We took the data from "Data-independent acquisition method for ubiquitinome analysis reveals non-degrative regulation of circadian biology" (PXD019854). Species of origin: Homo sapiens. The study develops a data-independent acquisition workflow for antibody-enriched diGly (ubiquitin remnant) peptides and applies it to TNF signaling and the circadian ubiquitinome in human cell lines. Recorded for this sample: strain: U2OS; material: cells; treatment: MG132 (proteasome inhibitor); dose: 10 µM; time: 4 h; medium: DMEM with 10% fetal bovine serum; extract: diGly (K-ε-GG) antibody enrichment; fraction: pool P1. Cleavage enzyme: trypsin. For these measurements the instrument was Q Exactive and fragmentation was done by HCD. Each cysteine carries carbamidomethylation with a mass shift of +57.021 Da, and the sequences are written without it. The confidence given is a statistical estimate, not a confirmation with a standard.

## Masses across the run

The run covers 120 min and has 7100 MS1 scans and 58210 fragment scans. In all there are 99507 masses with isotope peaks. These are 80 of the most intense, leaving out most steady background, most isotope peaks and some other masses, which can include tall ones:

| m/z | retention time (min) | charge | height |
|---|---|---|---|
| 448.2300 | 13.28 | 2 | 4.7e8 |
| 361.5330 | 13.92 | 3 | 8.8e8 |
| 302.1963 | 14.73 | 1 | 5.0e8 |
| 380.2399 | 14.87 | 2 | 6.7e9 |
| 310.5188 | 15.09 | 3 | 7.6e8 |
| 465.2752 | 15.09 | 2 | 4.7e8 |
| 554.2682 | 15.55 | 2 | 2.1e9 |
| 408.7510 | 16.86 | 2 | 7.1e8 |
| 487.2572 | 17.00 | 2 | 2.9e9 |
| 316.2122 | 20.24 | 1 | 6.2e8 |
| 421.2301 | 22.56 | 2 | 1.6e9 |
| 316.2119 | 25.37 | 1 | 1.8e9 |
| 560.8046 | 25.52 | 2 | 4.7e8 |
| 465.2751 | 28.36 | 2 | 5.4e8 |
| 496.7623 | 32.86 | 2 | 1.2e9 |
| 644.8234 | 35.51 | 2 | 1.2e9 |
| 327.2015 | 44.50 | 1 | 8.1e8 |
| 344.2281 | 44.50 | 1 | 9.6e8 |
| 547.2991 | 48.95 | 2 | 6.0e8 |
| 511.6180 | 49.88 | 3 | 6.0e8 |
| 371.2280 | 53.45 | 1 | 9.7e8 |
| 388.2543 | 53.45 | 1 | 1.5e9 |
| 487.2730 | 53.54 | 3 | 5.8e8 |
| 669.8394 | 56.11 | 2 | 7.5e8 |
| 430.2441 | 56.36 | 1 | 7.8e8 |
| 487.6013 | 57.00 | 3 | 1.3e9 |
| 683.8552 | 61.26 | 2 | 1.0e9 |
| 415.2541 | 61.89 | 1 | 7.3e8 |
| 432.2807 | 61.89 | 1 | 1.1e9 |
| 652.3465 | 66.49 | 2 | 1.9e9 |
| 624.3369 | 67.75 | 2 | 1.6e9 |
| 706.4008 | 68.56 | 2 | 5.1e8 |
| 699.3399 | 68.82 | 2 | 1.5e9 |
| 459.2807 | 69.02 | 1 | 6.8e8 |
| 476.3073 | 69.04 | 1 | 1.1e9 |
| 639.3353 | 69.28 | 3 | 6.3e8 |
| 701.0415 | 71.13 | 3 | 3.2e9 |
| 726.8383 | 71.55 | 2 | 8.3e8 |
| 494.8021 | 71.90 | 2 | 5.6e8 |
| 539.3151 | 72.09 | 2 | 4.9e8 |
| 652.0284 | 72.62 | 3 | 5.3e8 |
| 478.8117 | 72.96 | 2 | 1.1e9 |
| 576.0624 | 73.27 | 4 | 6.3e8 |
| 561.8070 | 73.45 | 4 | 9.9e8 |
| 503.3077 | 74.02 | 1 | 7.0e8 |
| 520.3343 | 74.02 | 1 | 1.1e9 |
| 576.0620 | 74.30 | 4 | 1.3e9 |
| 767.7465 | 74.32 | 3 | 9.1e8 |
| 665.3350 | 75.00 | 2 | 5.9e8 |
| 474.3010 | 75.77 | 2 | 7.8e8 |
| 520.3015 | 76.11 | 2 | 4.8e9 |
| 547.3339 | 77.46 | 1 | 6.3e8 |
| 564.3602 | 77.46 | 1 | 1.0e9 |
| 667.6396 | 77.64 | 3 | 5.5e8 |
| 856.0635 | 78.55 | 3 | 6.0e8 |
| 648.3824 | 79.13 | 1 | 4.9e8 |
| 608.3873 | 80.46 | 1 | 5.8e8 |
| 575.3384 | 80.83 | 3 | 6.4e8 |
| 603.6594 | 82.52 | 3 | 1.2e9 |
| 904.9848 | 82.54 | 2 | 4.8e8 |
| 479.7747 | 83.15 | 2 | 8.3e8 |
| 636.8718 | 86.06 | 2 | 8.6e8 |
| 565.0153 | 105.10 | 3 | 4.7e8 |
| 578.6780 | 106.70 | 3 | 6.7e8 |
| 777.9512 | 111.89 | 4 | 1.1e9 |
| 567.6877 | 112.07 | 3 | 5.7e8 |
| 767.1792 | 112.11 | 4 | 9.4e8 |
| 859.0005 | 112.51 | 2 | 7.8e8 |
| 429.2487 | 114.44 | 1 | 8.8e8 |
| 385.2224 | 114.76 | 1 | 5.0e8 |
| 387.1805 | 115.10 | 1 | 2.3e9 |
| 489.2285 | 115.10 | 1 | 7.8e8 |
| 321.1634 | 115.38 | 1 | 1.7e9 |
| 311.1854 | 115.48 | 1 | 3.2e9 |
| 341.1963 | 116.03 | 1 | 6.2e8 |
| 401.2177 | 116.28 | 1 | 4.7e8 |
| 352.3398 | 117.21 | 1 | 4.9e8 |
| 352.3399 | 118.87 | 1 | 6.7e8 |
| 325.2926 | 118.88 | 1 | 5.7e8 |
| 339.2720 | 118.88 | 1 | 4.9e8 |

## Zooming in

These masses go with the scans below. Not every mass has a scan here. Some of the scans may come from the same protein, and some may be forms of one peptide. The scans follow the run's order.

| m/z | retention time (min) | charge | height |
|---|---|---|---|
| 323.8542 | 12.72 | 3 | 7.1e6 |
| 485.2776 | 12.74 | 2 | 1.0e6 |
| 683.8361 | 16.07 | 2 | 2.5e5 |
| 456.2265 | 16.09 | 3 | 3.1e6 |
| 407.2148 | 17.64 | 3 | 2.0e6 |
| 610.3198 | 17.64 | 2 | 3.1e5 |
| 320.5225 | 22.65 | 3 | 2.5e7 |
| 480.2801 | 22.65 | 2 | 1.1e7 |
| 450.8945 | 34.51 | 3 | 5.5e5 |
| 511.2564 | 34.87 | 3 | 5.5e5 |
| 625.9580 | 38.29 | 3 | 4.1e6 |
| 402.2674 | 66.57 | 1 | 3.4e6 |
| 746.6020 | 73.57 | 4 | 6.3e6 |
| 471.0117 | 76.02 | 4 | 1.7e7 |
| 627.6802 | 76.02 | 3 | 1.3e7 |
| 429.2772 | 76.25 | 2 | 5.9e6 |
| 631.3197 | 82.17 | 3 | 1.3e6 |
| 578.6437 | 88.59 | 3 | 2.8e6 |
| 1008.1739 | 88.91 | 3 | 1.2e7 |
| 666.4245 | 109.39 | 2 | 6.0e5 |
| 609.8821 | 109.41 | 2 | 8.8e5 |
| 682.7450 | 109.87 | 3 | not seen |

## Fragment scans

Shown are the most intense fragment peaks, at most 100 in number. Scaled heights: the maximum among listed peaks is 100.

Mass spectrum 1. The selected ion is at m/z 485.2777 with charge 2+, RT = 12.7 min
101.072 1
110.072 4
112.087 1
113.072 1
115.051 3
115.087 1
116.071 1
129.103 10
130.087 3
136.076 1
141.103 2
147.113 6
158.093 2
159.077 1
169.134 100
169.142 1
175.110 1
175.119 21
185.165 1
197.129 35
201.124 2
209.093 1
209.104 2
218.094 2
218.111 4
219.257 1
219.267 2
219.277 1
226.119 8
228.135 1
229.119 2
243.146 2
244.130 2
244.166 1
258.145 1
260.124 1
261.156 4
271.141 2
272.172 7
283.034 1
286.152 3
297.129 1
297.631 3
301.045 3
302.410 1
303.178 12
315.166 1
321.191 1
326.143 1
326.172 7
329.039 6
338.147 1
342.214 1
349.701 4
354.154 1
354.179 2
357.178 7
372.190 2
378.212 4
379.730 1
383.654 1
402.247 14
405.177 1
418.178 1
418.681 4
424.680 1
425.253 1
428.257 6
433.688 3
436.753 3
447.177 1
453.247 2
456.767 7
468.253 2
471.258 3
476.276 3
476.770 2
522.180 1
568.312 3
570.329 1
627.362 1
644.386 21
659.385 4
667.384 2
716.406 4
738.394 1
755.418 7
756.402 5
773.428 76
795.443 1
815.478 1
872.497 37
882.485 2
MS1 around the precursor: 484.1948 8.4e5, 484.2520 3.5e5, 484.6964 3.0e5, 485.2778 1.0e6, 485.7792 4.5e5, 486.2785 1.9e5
Fragment matches: y(1) at 175.119; y(2) at 303.178; y(3) at 402.247; y(4) at 644.386; y(5) at 773.428; y(6) at 872.497; y(6)++ at 436.753; b(2) at 197.129; b(3) at 326.172; b(4) at 568.312; b(5) at 667.384; b(6) at 795.443; y(1)-NH3 at 158.093; y(2)-NH3 at 286.152; y(4)-NH3 at 627.362; y(5)-H2O at 755.418; y(5)-NH3 at 756.402; y(5)-H2O++ at 378.212; a(2) at 169.134; parent-H2O++ at 476.276; parent-NH3++ at 476.770; int(VE-CO) at 201.124; int(VQ) at 228.135; int(VE) at 229.119; int(K[GG]V) at 342.214; int(EK[GG]-H2O) at 354.179; int(EK[GG]) at 372.190; int(VEK[GG]-H2O) at 453.247; int(VEK[GG]) at 471.258; int(VEK[GG]V) at 570.329; immonium Q at 101.072; immonium R-NH3 at 112.087
Peptide call: PVEK[GG]VQR
Est. probability: 0.99

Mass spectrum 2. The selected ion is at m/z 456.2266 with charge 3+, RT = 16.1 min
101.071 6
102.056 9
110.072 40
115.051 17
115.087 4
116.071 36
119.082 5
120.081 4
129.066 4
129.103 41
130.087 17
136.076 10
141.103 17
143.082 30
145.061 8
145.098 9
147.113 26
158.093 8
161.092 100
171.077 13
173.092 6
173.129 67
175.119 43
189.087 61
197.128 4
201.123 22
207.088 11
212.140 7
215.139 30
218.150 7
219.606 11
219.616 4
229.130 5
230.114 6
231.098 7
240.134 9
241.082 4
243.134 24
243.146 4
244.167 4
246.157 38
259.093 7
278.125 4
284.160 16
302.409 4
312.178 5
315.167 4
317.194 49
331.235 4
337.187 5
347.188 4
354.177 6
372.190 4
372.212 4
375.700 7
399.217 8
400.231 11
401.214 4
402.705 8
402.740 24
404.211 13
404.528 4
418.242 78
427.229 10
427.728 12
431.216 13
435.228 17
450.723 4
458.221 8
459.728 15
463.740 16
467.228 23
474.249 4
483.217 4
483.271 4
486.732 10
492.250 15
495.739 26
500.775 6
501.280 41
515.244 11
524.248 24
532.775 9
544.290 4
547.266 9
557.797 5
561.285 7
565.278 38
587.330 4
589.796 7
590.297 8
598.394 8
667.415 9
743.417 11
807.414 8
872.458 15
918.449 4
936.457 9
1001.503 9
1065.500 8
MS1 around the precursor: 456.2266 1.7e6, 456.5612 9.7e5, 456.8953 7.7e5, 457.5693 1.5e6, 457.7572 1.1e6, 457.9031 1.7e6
Fragment matches: y(1) at 175.119; y(2) at 246.157; y(3) at 317.194; y(4) at 418.242; y(5) at 565.278; y(6) at 807.414; y(6)++ at 404.211; y(7) at 936.457; y(8) at 1065.500; y(9)++ at 589.796; b(2) at 189.087; b(4) at 431.216; y(1)-NH3 at 158.093; y(2)-NH3 at 229.130; y(4)-H2O at 400.231; y(4)-NH3 at 401.214; y(5)-CH4SO at 501.280; y(5)-H2O at 547.266; y(6)-CH4SO at 743.417; y(6)-CH4SO++ at 372.212; y(7)-CH4SO at 872.458; y(7)-H2O at 918.449; y(7)-H2O++ at 459.728; y(8)-CH4SO at 1001.503; y(8)-H2O++ at 524.248; y(9)-CH4SO++ at 557.797; b(2)-H2O at 171.077; b(3)-H2O at 284.160; a(2) at 161.092; immonium E at 102.056; y(9)++ 13C at 590.297
Peptide call: TSIEEK[GG]M[Oxidation]TAAR
Est. probability: 0.99

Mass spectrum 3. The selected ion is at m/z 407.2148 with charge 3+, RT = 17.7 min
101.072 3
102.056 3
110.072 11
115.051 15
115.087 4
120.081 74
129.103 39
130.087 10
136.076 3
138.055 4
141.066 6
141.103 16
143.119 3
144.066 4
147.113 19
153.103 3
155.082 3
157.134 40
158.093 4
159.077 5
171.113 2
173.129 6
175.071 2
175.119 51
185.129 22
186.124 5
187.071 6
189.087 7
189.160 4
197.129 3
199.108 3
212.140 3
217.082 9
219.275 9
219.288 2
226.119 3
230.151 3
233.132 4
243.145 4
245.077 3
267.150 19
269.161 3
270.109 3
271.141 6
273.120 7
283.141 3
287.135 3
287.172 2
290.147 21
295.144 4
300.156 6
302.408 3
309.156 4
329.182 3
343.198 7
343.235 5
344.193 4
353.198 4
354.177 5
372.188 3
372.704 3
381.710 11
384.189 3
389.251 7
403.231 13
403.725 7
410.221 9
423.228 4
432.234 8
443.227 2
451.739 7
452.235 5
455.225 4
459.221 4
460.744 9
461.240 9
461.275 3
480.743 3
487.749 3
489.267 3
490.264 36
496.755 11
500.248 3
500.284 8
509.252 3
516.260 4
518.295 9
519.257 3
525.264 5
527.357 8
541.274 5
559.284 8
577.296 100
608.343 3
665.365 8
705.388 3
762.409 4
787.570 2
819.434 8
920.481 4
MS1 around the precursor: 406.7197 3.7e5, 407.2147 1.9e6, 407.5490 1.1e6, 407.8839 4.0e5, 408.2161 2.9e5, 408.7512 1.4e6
Fragment matches: y(1) at 175.119; y(2) at 290.147; y(3) at 403.231; y(4) at 490.264; y(5) at 577.296; y(6) at 819.434; y(6)++ at 410.221; y(7) at 920.481; y(7)++ at 460.744; b(2) at 185.129; b(3) at 300.156; y(1)-NH3 at 158.093; y(2)-NH3 at 273.120; y(5)-H2O at 559.284; y(7)-H2O++ at 451.739; y(7)-NH3++ at 452.235; y(8)-H2O++ at 509.252; a(2) at 157.134; int(DTK[GG]) at 459.221
Peptide call: IADTK[GG]SSIDR
Est. probability: 0.99

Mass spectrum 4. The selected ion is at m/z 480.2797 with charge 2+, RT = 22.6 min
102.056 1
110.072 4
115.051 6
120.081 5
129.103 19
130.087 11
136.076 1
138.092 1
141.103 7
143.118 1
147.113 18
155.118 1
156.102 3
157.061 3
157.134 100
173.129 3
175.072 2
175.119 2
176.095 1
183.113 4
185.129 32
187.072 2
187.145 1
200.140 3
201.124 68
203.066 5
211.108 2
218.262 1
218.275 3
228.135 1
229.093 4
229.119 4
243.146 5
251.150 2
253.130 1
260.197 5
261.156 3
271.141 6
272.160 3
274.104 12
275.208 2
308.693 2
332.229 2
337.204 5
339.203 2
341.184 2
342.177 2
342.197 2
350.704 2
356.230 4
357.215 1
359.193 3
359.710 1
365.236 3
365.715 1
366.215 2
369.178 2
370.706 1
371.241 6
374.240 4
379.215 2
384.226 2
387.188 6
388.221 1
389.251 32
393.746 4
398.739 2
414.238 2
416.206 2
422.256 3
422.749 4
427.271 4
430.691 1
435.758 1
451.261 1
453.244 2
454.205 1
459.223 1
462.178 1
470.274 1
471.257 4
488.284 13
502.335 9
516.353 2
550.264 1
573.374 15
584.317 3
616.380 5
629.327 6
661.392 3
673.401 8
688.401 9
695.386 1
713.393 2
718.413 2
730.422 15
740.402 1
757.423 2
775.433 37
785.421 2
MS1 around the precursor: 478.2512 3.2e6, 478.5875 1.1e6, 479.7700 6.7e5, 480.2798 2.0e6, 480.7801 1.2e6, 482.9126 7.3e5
Fragment matches: y(1) at 147.113; y(2) at 389.251; y(3) at 502.335; y(4) at 573.374; y(5) at 688.401; y(6) at 775.433; y(6)++ at 388.221; b(2) at 185.129; b(3) at 272.160; b(4) at 387.188; y(1)-H2O at 129.103; y(1)-NH3 at 130.087; y(2)-H2O at 371.241; y(6)-H2O at 757.423; y(6)-H2O++ at 379.215; y(7)-H2O++ at 435.758; b(4)-H2O at 369.178; a(2) at 157.134; a(4) at 359.193; int(LS-CO) at 173.129; int(SD-CO) at 175.072; int(LS-H2O) at 183.113; int(DA) at 187.072; int(LS) at 201.124; int(SD) at 203.066; int(SDA) at 274.104; int(IK[GG]) at 356.230
Peptide call: ALSDAIK[GG]K
Est. probability: 0.99

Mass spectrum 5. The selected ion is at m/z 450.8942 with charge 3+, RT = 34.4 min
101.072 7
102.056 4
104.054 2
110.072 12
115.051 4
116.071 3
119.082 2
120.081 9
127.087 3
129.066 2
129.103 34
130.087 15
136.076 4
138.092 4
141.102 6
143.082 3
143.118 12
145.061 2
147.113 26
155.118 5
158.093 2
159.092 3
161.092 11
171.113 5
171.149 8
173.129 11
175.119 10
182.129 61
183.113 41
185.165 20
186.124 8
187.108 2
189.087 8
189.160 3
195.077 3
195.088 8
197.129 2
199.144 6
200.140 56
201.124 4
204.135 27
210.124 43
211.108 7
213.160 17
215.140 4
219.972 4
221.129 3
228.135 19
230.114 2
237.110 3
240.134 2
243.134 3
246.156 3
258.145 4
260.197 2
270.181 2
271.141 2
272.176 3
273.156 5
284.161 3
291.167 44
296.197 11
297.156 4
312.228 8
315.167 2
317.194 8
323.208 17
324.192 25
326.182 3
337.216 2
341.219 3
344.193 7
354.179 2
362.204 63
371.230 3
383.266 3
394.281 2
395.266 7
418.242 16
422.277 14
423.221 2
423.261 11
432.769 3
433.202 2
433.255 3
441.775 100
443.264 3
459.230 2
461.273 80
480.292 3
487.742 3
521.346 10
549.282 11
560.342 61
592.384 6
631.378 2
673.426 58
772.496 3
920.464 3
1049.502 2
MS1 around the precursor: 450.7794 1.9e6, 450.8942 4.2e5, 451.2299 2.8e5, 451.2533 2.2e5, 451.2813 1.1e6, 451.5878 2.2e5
Against scan 2, the neutral mass is about 16.00 Da lighter. The peaks in common include that scan's b(2), y(1), y(2), y(3) and y(4). Moved by the same mass: scan 2's y(5) to 549.282, y(7) to 920.464, y(8) to 1049.502.
Fragment matches: y(1) at 175.119; y(2) at 246.156; y(3) at 317.194; y(4) at 418.242; y(5) at 549.282; y(7) at 920.464; y(8) at 1049.502; b(2) at 189.087; y(1)-NH3 at 158.093; b(3)-H2O at 284.161; a(2) at 161.092; immonium E at 102.056; immonium M at 104.054
Peptide call: TSIEEK[GG]MTAAR
Est. probability: 0.90
Looks chimeric with: QVIVVASGK (2+), giving y(1) at 147.113; y(2) at 204.135; b(2) at 228.135; y(3) at 291.167; b(3) at 341.219; y(4) at 362.204; y(5) at 461.273; y(6) at 560.342; y(7) at 673.426; y(8) at 772.496

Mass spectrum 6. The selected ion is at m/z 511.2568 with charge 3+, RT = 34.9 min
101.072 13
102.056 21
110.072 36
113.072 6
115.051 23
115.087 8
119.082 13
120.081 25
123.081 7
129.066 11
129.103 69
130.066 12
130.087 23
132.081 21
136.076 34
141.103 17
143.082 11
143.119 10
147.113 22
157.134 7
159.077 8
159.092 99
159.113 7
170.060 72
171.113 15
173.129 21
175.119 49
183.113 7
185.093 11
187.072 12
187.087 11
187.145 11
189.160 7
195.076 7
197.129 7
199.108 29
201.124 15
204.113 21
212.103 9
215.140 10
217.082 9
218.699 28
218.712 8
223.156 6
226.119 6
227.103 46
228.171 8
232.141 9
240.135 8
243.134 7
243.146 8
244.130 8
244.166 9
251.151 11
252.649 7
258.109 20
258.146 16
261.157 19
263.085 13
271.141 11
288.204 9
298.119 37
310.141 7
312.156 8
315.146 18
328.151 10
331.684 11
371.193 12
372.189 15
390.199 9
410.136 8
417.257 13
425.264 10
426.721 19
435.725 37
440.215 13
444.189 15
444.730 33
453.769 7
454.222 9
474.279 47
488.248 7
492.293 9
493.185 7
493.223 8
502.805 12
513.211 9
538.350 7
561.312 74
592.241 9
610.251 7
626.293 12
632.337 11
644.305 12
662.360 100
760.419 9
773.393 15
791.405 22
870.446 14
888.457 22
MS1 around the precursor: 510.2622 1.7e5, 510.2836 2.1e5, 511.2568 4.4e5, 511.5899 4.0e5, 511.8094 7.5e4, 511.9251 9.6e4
Fragment matches: y(1) at 175.119; y(2) at 417.257; y(3) at 474.279; y(4) at 561.312; y(5) at 662.360; y(5)++ at 331.684; y(6) at 791.405; y(7) at 888.457; y(7)++ at 444.730; y(8)++ at 488.248; b(2) at 315.146; b(3) at 444.189; b(5) at 644.305; y(6)-H2O at 773.393; y(7)-H2O at 870.446; y(7)-H2O++ at 435.725; b(2)-NH3 at 298.119; b(5)-H2O at 626.293; int(PET-H2O) at 310.141; int(PET) at 328.151; int(QEL) at 371.193; immonium Q at 101.072; immonium E at 102.056; immonium W at 159.092
Peptide call: WQELSPETSGK[GG]R
Est. probability: 0.99

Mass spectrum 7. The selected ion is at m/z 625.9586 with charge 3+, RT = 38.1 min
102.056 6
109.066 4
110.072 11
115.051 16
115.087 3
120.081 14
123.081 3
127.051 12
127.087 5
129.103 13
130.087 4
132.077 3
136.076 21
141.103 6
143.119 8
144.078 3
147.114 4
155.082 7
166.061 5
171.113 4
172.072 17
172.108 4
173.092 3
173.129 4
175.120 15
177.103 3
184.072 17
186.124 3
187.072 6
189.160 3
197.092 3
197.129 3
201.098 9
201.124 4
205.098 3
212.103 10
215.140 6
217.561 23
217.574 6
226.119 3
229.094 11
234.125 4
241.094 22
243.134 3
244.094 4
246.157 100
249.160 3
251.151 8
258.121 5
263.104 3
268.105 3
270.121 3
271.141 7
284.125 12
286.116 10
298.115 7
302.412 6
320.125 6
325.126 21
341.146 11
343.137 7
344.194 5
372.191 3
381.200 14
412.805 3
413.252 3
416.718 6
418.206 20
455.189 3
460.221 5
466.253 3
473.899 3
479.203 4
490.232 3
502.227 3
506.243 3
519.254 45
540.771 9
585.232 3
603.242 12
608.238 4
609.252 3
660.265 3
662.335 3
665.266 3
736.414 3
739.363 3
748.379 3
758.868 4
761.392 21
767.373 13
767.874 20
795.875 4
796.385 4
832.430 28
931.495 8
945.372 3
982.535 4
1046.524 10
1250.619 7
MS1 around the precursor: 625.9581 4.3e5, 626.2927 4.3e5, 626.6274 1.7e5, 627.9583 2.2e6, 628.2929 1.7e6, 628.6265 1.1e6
Fragment matches: y(1) at 175.120; y(2) at 246.157; y(4) at 418.206; y(5) at 519.254; y(6) at 761.392; y(6)++ at 381.200; y(7) at 832.430; y(7)++ at 416.718; y(8) at 931.495; y(8)++ at 466.253; y(9) at 1046.524; y(11) at 1250.619; y(14)++ at 767.373; y(15)++ at 795.875; b(2) at 115.051; b(3) at 172.072; b(4) at 229.094; b(5) at 286.116; b(6) at 343.137; b(12) at 945.372; y(5)-NH3 at 502.227; y(6)-H2O++ at 372.191; b(5)-H2O at 268.105; b(6)-H2O at 325.126; b(8)-H2O at 479.203; b(9)-H2O at 608.238; b(10)-H2O at 665.266; a(3) at 144.078; a(4) at 201.098; a(5) at 258.121; int(GP-CO) at 127.087; int(VA-CO) at 143.119; int(GP) at 155.082; int(VA) at 171.113; int(GF-CO) at 177.103; int(GE) at 187.072; int(GF) at 205.098; int(GGP) at 212.103; int(GEG) at 244.094; int(FD) at 263.104; int(PGE) at 284.125; int(GFD) at 320.125; int(GPGE) at 341.146; int(K[GG]T) at 344.194; int(VAK[GG]) at 413.252; int(PGEGFD) at 603.242; immonium E at 102.056; immonium F at 120.081; y(14)++ 13C at 767.874
Peptide call: GGGGGGPGEGFDVAK[GG]TGDAR
Est. probability: 0.99

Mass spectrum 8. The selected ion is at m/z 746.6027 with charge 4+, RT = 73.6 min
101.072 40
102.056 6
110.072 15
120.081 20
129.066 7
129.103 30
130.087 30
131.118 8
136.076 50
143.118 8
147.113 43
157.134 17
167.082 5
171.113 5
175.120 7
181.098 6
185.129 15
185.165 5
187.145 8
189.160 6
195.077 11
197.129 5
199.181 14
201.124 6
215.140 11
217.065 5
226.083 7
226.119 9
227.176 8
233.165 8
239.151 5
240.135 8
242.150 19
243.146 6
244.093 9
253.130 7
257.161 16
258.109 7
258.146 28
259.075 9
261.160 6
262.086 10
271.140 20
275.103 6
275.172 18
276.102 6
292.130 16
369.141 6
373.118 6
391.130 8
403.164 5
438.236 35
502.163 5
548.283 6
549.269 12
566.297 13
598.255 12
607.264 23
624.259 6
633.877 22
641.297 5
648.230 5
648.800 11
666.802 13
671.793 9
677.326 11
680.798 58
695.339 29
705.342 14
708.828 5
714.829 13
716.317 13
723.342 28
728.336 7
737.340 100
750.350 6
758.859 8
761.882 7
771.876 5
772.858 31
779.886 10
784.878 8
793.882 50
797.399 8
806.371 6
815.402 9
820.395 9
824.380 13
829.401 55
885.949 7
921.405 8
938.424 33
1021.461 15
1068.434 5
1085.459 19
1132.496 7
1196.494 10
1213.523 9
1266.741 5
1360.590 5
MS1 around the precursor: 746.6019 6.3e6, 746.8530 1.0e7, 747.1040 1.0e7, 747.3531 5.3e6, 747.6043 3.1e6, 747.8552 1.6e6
Fragment matches: y(1) at 147.113; y(2) at 275.172; y(3) at 438.236; y(4) at 566.297; y(5) at 695.339; y(6) at 824.380; y(7) at 938.424; y(8) at 1085.459; b(9) at 1213.523; b(9)++ at 607.264; b(10) at 1360.590; b(10)++ at 680.798; b(11)++ at 737.340; b(12)++ at 793.882; b(13)++ at 829.401; b(14)++ at 885.949; y(1)-H2O at 129.103; y(1)-NH3 at 130.087; y(2)-H2O at 257.161; y(2)-NH3 at 258.146; y(4)-H2O at 548.283; y(4)-NH3 at 549.269; y(5)-H2O at 677.326; y(6)-H2O at 806.371; y(7)-NH3 at 921.405; y(8)-CH4SO at 1021.461; y(8)-NH3 at 1068.434; b(9)-NH3 at 1196.494; b(9)-H2O++ at 598.255; b(10)-H2O++ at 671.793; b(11)-H2O++ at 728.336; b(12)-H2O++ at 784.878; b(13)-H2O++ at 820.395; int(LA-CO) at 157.134; int(LA) at 185.129; int(LL-CO) at 199.181; int(NE-H2O) at 226.083; int(LL) at 227.176; int(FL-CO) at 233.165; int(LQ) at 242.150; int(NE) at 244.093; int(EQ) at 258.109; int(FL) at 261.160; int(M[Oxidation]N) at 262.086; int(QM[Oxidation]) at 276.102; int(QY) at 292.130; int(M[Oxidation]NE-H2O) at 373.118; int(M[Oxidation]NE) at 391.130; immonium Q at 101.072; immonium E at 102.056; immonium H at 110.072; immonium F at 120.081; immonium Y at 136.076
Peptide call: IK[GG]EM[Oxidation]AEHEDFLLALQM[Oxidation]NEEQYQK
Est. probability: 0.99

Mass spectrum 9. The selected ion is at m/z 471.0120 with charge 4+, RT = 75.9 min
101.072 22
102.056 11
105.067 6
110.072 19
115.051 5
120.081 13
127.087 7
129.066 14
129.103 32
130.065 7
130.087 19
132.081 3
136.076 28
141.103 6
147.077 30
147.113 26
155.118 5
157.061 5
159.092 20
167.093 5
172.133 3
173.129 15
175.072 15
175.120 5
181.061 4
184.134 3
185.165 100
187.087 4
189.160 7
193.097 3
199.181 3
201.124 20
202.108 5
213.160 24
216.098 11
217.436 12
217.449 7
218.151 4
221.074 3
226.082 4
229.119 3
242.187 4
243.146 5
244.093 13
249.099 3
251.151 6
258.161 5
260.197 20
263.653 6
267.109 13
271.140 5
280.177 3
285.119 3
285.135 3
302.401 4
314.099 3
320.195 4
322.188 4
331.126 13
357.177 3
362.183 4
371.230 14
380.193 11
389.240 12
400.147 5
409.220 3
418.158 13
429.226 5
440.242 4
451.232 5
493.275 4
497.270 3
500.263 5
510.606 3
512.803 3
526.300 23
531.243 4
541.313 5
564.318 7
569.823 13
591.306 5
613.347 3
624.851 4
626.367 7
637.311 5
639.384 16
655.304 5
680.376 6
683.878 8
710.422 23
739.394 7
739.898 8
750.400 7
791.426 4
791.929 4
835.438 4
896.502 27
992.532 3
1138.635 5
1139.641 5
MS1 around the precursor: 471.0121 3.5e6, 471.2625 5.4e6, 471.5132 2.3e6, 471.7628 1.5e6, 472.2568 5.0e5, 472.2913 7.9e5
Fragment matches: y(1) at 147.113; y(2) at 260.197; y(3) at 389.240; y(4) at 526.300; y(4)++ at 263.653; y(5) at 639.384; y(5)++ at 320.195; y(6) at 710.422; y(7) at 896.502; y(8) at 1138.635; y(8)++ at 569.823; y(9)++ at 626.367; y(10)++ at 683.878; y(12)++ at 791.426; b(2) at 213.160; b(8)++ at 493.275; y(1)-H2O at 129.103; y(1)-NH3 at 130.087; y(2)-H2O at 242.187; y(3)-H2O at 371.230; y(7)-NH3++ at 440.242; y(11)-NH3++ at 739.394; b(5)-H2O at 497.270; a(2) at 185.165; int(SS-CO) at 147.077; int(SS-H2O) at 157.061; int(LS-CO) at 173.129; int(SS) at 175.072; int(LS) at 201.124; int(SQ) at 216.098; int(DI) at 229.119; int(QD) at 244.093; int(HE-H2O) at 249.099; int(LH) at 251.151; int(HE) at 267.109; int(ALH) at 322.188; int(SQD) at 331.126; int(QDI) at 357.177; int(LHE-H2O) at 362.183; int(LHE) at 380.193; int(SSQD) at 418.158; int(K[GG]W) at 429.226; int(ALHE) at 451.232; int(K[GG]WA) at 500.263; int(IK[GG]WA) at 613.347; immonium Q at 101.072; immonium E at 102.056; immonium H at 110.072; immonium W at 159.092; y(11)-NH3++ 13C at 739.898; y(12)++ 13C at 791.929; y(8) 13C at 1139.641
Peptide call: VLSSQDIK[GG]WALHELK
Est. probability: 0.99

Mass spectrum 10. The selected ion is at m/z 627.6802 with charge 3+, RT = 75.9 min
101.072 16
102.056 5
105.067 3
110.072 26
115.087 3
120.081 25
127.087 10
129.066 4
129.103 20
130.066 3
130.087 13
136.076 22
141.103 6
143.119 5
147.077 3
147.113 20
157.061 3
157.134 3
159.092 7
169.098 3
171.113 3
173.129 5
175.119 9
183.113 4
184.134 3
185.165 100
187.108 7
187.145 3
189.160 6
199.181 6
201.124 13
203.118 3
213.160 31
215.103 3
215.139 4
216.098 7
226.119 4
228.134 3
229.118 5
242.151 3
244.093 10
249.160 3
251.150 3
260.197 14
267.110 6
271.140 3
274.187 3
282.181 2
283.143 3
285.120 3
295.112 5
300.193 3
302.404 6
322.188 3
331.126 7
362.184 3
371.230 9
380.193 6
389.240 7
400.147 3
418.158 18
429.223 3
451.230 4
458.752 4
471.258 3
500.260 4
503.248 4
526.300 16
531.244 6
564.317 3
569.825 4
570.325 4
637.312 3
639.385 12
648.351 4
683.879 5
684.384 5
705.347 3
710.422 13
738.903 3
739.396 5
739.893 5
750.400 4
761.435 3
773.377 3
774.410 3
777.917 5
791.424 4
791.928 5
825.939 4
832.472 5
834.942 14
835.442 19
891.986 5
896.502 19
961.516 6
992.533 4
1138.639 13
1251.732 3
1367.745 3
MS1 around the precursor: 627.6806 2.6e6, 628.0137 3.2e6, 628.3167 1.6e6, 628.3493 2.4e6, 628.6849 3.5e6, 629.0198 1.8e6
Same neutral mass as scan 9, in a different charge state and at about the same time. The peaks in common include that scan's y(4), y(5), y(6), y(7), y(8), y(8)++, y(10)++ and y(12)++.
Fragment matches: y(1) at 147.113; y(2) at 260.197; y(3) at 389.240; y(4) at 526.300; y(5) at 639.385; y(6) at 710.422; y(7) at 896.502; y(8) at 1138.639; y(8)++ at 569.825; y(9) at 1251.732; y(10)++ at 683.879; y(12)++ at 791.424; y(13)++ at 834.942; b(2) at 213.160; b(3) at 300.193; y(1)-H2O at 129.103; y(1)-NH3 at 130.087; y(3)-H2O at 371.230; y(11)-H2O++ at 738.903; y(11)-NH3++ at 739.396; y(13)-H2O++ at 825.939; b(3)-H2O at 282.181; a(2) at 185.165; int(LS-CO) at 173.129; int(LS-H2O) at 183.113; int(LS) at 201.124; int(SQ) at 216.098; int(DI) at 229.118; int(QD) at 244.093; int(LH) at 251.150; int(HE) at 267.110; int(ALH) at 322.188; int(SQD) at 331.126; int(LHE-H2O) at 362.184; int(LHE) at 380.193; int(SSQD) at 418.158; int(K[GG]W) at 429.223; int(ALHE) at 451.230; int(DIK[GG]) at 471.258; int(K[GG]WA) at 500.260; immonium Q at 101.072; immonium E at 102.056; immonium H at 110.072; immonium W at 159.092; y(8)++ 13C at 570.325; y(10)++ 13C at 684.384; y(11)-NH3++ 13C at 739.893; y(12)++ 13C at 791.928; y(13)++ 13C at 835.442
Peptide call: VLSSQDIK[GG]WALHELK
Est. probability: 0.99

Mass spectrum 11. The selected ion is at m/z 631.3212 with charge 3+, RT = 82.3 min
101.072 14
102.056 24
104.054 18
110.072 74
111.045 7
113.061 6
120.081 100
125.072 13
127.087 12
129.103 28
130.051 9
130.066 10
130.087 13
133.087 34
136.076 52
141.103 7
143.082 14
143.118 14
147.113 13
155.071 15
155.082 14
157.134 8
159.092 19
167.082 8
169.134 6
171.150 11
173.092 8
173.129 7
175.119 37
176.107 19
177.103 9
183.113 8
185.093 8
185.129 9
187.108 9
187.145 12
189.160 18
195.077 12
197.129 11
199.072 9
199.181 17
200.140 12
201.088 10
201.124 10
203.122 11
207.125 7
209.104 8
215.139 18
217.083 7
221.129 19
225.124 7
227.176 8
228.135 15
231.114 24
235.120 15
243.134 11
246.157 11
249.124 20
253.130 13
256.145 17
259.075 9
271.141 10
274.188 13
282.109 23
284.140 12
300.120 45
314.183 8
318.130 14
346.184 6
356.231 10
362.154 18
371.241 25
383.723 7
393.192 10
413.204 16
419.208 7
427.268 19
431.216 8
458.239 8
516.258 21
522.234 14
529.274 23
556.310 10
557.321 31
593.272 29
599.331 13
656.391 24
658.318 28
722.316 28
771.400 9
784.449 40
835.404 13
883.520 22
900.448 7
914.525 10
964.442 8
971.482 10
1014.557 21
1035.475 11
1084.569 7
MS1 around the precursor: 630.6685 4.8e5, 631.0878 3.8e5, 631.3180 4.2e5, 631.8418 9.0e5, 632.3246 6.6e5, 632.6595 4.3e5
Fragment matches: y(1) at 175.119; y(2) at 246.157; y(3) at 393.192; y(4) at 522.234; y(5) at 593.272; y(6) at 722.316; y(7) at 835.404; y(8) at 964.442; y(9) at 1035.475; b(1) at 130.051; b(2) at 217.083; b(3) at 318.130; b(4) at 431.216; y(4)-CH4SO at 458.239; y(5)-CH4SO at 529.274; y(6)-CH4SO at 658.318; y(7)-CH4SO at 771.400; y(8)-CH4SO at 900.448; y(9)-CH4SO at 971.482; y(10)-CH4SO at 1084.569; b(2)-H2O at 199.072; b(3)-H2O at 300.120; b(4)-H2O at 413.204; a(1) at 102.056; int(LAK[GG]) at 427.268; int(K[GG]IAE) at 556.310; immonium M at 104.054
Peptide call: [Acetyl]-SSTLAK[GG]IAEIEAEM[Oxidation]AR
Est. probability: 0.99
Looks chimeric with: FTMVQVWPVR (2+), giving b(2) at 249.124; y(2) at 274.188; y(3) at 371.241; y(4) at 557.321; y(5) at 656.391; y(6) at 784.449; y(7) at 883.520; y(8) at 1014.557

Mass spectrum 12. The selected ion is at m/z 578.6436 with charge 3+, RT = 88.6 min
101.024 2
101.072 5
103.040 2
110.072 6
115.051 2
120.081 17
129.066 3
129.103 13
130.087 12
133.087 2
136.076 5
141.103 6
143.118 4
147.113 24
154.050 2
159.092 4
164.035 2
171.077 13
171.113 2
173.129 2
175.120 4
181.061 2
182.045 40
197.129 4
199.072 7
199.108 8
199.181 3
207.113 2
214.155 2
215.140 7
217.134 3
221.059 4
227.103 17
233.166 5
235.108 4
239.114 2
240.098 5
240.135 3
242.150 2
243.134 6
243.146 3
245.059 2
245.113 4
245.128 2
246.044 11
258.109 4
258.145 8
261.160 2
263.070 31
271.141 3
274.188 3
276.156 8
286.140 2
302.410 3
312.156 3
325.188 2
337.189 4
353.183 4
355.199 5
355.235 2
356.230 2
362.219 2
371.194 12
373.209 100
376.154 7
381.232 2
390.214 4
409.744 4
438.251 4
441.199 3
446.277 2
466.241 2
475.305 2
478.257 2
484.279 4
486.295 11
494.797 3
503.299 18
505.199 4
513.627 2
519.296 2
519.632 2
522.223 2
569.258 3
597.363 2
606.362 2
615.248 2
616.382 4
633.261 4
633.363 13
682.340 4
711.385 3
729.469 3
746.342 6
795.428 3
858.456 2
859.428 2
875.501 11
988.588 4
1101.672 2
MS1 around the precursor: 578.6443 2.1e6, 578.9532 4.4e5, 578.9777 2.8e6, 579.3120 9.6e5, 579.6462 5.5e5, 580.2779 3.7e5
Fragment matches: y(1) at 147.113; y(2) at 276.156; y(3) at 373.209; y(4) at 486.295; y(5) at 633.363; y(6) at 875.501; y(6)++ at 438.251; y(7) at 988.588; y(7)++ at 494.797; y(8) at 1101.672; b(2) at 263.070; b(3) at 376.154; b(4) at 505.199; b(5) at 633.261; b(6) at 746.342; b(7) at 859.428; y(1)-H2O at 129.103; y(1)-NH3 at 130.087; y(2)-H2O at 258.145; y(3)-H2O at 355.199; y(9)-H2O++ at 606.362; b(2)-CH4SO at 199.072; b(2)-H2O at 245.059; b(3)-CH4SO at 312.156; b(4)-CH4SO at 441.199; b(5)-CH4SO at 569.258; b(5)-H2O at 615.248; b(6)-CH4SO at 682.340; b(7)-CH4SO at 795.428; int(PE-CO) at 199.108; int(QL-CO) at 214.155; int(LE-CO) at 215.140; int(PE) at 227.103; int(FI-CO) at 233.166; int(EQ-H2O) at 240.098; int(QL) at 242.150; int(LE) at 243.134; int(EQ) at 258.109; int(FI) at 261.160; int(LEQ-H2O) at 353.183; int(QLL) at 355.235; int(LK[GG]) at 356.230; int(K[GG]F-CO) at 362.219; int(LEQ) at 371.194; int(K[GG]F) at 390.214; int(LEQL) at 484.279; int(LK[GG]F) at 503.299; int(LLK[GG]F) at 616.382; immonium Q at 101.072; immonium F at 120.081
Peptide call: DM[Oxidation]LEQLLK[GG]FIPEK
Est. probability: 0.99

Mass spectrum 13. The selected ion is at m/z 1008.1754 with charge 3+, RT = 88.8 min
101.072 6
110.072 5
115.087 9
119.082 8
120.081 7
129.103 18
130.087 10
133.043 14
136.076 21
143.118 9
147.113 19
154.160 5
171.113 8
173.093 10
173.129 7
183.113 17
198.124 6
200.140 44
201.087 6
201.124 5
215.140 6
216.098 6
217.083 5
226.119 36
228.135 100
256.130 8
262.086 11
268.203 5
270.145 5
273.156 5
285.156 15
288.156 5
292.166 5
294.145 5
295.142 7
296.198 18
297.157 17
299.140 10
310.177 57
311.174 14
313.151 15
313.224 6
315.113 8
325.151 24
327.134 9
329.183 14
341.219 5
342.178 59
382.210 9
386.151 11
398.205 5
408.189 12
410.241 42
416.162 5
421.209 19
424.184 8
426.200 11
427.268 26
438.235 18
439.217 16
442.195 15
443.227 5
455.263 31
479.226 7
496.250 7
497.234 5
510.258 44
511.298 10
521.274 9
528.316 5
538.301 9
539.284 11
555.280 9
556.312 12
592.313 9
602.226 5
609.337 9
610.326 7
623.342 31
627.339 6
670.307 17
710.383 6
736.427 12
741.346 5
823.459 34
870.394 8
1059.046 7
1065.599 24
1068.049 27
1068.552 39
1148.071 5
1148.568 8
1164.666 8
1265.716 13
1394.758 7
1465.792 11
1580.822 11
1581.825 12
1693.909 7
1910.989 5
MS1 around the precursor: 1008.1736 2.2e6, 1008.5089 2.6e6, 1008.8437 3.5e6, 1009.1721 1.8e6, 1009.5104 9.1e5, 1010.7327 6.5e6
Fragment matches: y(1) at 147.113; y(2) at 310.177; y(3) at 439.217; y(4) at 510.258; y(5) at 623.342; y(6) at 736.427; y(7) at 823.459; y(8) at 1065.599; y(9) at 1164.666; y(10) at 1265.716; y(11) at 1394.758; y(12) at 1465.792; y(13) at 1580.822; y(14) at 1693.909; y(18)++ at 1068.049; y(19)++ at 1148.071; b(3) at 228.135; b(4) at 342.178; b(5) at 455.263; b(6) at 556.312; y(1)-H2O at 129.103; y(1)-NH3 at 130.087; y(2)-H2O at 292.166; y(3)-H2O at 421.209; y(18)-H2O++ at 1059.046; b(4)-NH3 at 325.151; b(5)-NH3 at 438.235; b(6)-H2O at 538.301; b(6)-NH3 at 539.284; b(7)-H2O at 609.337; b(7)-NH3 at 610.326; b(8)-H2O at 710.383; a(3) at 200.140; a(5) at 427.268; a(6) at 528.316; int(GI-CO) at 143.118; int(GI) at 171.113; int(TA) at 173.093; int(TV-CO) at 173.129; int(TV-H2O) at 183.113; int(PQ-CO) at 198.124; int(AE) at 201.087; int(TV) at 201.124; int(LT) at 215.140; int(QS) at 216.098; int(SE) at 217.083; int(PQ) at 226.119; int(TC) at 262.086; int(GIN) at 285.156; int(PQS-H2O) at 295.142; int(NLT-H2O) at 311.174; int(PQS) at 313.151; int(NLT) at 329.183; int(INL) at 341.219; int(CPQ) at 386.151; int(PQSE) at 442.195; int(PQSEL) at 555.280; int(PQSELD) at 670.307; immonium Q at 101.072; immonium C(cam) at 133.043; immonium Y at 136.076; y(18)++ 13C at 1068.552; y(19)++ 13C at 1148.568; y(13) 13C at 1581.825
Peptide call: GGINLTATCPQSELDAETVK[GG]SILAEYK
Est. probability: 0.99

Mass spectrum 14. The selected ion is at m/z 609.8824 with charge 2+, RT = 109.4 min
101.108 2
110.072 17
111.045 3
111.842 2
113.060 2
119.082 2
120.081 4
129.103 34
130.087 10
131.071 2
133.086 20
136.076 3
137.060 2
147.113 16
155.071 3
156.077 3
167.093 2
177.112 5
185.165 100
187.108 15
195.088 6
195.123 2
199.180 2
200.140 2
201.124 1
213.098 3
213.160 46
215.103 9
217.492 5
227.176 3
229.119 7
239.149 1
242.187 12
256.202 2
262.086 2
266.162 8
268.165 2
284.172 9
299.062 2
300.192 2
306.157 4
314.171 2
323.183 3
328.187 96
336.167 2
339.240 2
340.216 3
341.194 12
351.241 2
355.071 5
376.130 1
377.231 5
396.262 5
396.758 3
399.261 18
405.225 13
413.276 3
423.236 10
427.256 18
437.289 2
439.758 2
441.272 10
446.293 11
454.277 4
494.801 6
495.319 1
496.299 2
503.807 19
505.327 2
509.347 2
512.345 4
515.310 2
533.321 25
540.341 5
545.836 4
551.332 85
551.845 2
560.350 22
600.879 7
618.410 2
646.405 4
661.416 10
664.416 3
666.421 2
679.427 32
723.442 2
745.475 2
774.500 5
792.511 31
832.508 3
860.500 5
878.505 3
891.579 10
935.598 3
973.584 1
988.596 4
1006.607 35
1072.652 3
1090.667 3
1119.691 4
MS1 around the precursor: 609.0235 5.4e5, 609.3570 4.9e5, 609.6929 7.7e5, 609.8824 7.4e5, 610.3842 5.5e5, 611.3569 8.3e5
Fragment matches: y(1) at 147.113; y(2) at 284.172; y(3) at 341.194; y(4) at 454.277; y(5) at 551.332; y(6) at 679.427; y(6)++ at 340.216; y(7) at 792.511; y(7)++ at 396.758; y(8) at 891.579; y(8)++ at 446.293; y(9) at 1006.607; y(9)++ at 503.807; y(10) at 1119.691; y(10)++ at 560.350; b(2) at 213.160; b(3) at 328.187; b(4) at 427.256; b(5) at 540.341; b(9) at 935.598; b(10) at 1072.652; y(1)-H2O at 129.103; y(1)-NH3 at 130.087; y(2)-H2O at 266.162; y(3)-H2O at 323.183; y(9)-H2O at 988.596; y(9)-H2O++ at 494.801; a(2) at 185.165; a(3) at 300.192; a(4) at 399.261; a(5) at 512.345; parent-H2O++ at 600.879; int(GH-CO) at 167.093; int(DV-CO) at 187.108; int(GH) at 195.088; int(LD-CO) at 201.124; int(DV) at 215.103; int(LD) at 229.119; int(LK) at 242.187; int(PLG) at 268.165; int(LKP) at 339.240; int(KPLG) at 396.262; int(PLGH) at 405.225; int(LDVL) at 441.272; immonium K at 101.108; immonium H at 110.072
Peptide call: VLDVLKPLGHK
Est. probability: 0.99

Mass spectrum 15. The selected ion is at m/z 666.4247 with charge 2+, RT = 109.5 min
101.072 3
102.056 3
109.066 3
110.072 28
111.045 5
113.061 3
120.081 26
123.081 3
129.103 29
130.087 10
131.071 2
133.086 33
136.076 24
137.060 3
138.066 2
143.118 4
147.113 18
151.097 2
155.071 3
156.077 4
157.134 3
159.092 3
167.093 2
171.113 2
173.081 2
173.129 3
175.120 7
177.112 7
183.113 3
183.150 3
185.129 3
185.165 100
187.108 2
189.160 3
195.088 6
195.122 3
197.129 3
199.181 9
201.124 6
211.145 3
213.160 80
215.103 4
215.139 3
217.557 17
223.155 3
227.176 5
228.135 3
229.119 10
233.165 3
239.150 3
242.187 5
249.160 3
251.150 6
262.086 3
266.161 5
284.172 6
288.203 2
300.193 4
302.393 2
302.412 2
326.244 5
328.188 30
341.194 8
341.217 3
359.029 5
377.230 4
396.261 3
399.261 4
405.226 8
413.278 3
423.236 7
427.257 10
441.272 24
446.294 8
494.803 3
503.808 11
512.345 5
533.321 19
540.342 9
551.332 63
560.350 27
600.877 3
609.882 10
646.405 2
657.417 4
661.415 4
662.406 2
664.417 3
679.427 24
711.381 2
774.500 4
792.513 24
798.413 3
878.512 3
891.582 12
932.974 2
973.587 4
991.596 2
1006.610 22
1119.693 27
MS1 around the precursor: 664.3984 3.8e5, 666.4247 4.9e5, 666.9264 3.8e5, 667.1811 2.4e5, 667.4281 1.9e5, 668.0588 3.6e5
Relative to scan 14, the neutral mass is about 113.08 Da heavier. The two peak together, so the shorter may have broken off the longer in the ion source. Shared peaks include that scan's y(6), y(7), y(8), y(8)++, y(9), y(9)++, y(10) and y(10)++. Moved by the same mass: that scan's b(2) to 326.244 (b(3) here), b(3) to 441.272 (b(4) here), b(4) to 540.342 (b(5) here).
Fragment matches: y(1) at 147.113; y(2) at 284.172; y(3) at 341.194; y(5) at 551.332; y(6) at 679.427; y(7) at 792.513; y(8) at 891.582; y(8)++ at 446.294; y(9) at 1006.610; y(9)++ at 503.808; y(10) at 1119.693; y(10)++ at 560.350; y(11)++ at 609.882; b(2) at 213.160; b(3) at 326.244; b(4) at 441.272; b(5) at 540.342; y(1)-H2O at 129.103; y(1)-NH3 at 130.087; y(2)-H2O at 266.161; y(6)-NH3 at 662.406; y(9)-H2O++ at 494.803; y(11)-H2O++ at 600.877; a(2) at 185.165; a(4) at 413.278; a(5) at 512.345; parent-H2O++ at 657.417; int(LG-CO) at 143.118; int(GH-CO) at 167.093; int(LG) at 171.113; int(PL-CO) at 183.150; int(DV-CO) at 187.108; int(GH) at 195.088; int(LD-CO) at 201.124; int(PL) at 211.145; int(DV) at 215.103; int(LD) at 229.119; int(LK) at 242.187; int(VLD) at 328.188; int(KPLG) at 396.261; int(PLGH) at 405.226; int(VLDV) at 427.257; immonium H at 110.072
Peptide call: IVLDVLKPLGHK
Est. probability: 0.99

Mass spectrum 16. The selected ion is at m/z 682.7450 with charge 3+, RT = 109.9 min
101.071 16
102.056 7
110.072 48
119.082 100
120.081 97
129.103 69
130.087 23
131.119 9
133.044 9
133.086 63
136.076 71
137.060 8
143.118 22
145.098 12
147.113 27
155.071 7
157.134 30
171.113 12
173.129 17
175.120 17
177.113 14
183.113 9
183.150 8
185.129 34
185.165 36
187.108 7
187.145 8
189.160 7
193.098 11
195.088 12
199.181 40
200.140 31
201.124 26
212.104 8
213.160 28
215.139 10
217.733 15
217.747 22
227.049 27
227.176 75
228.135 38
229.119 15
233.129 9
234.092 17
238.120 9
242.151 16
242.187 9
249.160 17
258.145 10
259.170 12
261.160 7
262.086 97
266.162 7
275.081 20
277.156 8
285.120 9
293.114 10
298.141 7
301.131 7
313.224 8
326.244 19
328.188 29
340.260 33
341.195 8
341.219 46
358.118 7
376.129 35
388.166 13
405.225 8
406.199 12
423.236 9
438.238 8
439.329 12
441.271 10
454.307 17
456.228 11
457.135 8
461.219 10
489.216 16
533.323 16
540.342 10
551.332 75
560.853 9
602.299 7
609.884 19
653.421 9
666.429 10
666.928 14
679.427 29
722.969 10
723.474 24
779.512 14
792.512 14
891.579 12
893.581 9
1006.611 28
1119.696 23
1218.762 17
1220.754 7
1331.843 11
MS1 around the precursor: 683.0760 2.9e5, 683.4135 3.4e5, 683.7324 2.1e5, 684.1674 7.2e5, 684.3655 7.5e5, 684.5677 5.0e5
Compared with scan 15, this peptide measures about 714.38 Da heavier. Recurring here: scan 15's y(3), y(5), y(6), y(7), y(8), y(9), y(10) and y(11)++.
Fragment matches: y(1) at 147.113; y(3) at 341.195; y(5) at 551.332; y(6) at 679.427; y(7) at 792.512; y(8) at 891.579; y(9) at 1006.611; y(10) at 1119.696; y(11) at 1218.762; y(11)++ at 609.884; y(12) at 1331.843; y(12)++ at 666.429; y(13)++ at 722.969; y(14)++ at 779.512; b(2) at 262.086; b(3) at 376.129; b(4) at 489.216; b(5) at 602.299; y(1)-H2O at 129.103; y(1)-NH3 at 130.087; y(2)-H2O at 266.162; b(3)-H2O at 358.118; a(2) at 234.092; a(4) at 461.219; int(LIV) at 326.244; int(VLD) at 328.188; int(LIL) at 340.260; int(NLI) at 341.219; int(CNL) at 388.166; int(PLGH) at 405.225; int(ILIV) at 439.329; int(IVLD) at 441.271; int(NLIL) at 454.307; immonium H at 110.072; immonium C(cam) at 133.044; y(12)++ 13C at 666.928
Peptide call: TCNLILIVLDVLKPLGHK
Est. probability: 0.99

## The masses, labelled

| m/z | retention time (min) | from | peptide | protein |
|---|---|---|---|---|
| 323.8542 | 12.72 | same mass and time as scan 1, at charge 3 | PVEK[GG]VQR | RNF216 |
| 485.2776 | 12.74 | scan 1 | PVEK[GG]VQR | RNF216 |
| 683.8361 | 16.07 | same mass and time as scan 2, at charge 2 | TSIEEK[GG]M[Oxidation]TAAR | RNF216 |
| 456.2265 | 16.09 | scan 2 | TSIEEK[GG]M[Oxidation]TAAR | RNF216 |
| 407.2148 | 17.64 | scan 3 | IADTK[GG]SSIDR | DAAM2 |
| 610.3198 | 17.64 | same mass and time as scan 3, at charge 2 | IADTK[GG]SSIDR | DAAM2 |
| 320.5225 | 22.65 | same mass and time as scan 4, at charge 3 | ALSDAIK[GG]K | RNF216 |
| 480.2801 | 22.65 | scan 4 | ALSDAIK[GG]K | RNF216 |
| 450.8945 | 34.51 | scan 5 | TSIEEK[GG]MTAAR | RNF216 |
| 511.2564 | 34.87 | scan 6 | WQELSPETSGK[GG]R | RNF216 |
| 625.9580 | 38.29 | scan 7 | GGGGGGPGEGFDVAK[GG]TGDAR | DRG1 |
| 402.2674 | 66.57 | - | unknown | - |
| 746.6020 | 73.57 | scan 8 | IK[GG]EM[Oxidation]AEHEDFLLALQM[Oxidation]NEEQYQK | RNF216 |
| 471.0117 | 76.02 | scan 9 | VLSSQDIK[GG]WALHELK | RNF216 |
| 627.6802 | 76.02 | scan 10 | VLSSQDIK[GG]WALHELK | RNF216 |
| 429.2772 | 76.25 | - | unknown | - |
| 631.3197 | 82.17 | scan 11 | [Acetyl]-SSTLAK[GG]IAEIEAEM[Oxidation]AR | DRG1 |
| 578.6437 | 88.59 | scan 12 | DM[Oxidation]LEQLLK[GG]FIPEK | DAAM2 |
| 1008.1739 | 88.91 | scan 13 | GGINLTATCPQSELDAETVK[GG]SILAEYK | DRG1 |
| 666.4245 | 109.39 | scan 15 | IVLDVLKPLGHK | DRG1 |
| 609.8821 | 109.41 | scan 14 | VLDVLKPLGHK | DRG1 |
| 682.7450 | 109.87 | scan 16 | TCNLILIVLDVLKPLGHK | DRG1 |

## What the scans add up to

- Scans 1, 2, 4, 5, 6, 8, 9 and 10: 6 peptides of E3 ubiquitin-protein ligase RNF216 (RNF216, Q9NWF9). These scans cover residues 384-398, 407-426, 486-508, 661-671 and 774-780 of its 866 residues.
- Scans 3 and 12: 2 peptides of Disheveled-associated activator of morphogenesis 2 (DAAM2, Q86T65). These scans cover residues 711-723 and 828-837 of its 1068 residues.
- Scans 7, 11, 13, 14, 15 and 16: 6 peptides of Developmentally-regulated GTP-binding protein 1 (DRG1, Q9Y295). These scans cover residues 2-17, 47-66, 141-158 and 187-213 of its 367 residues.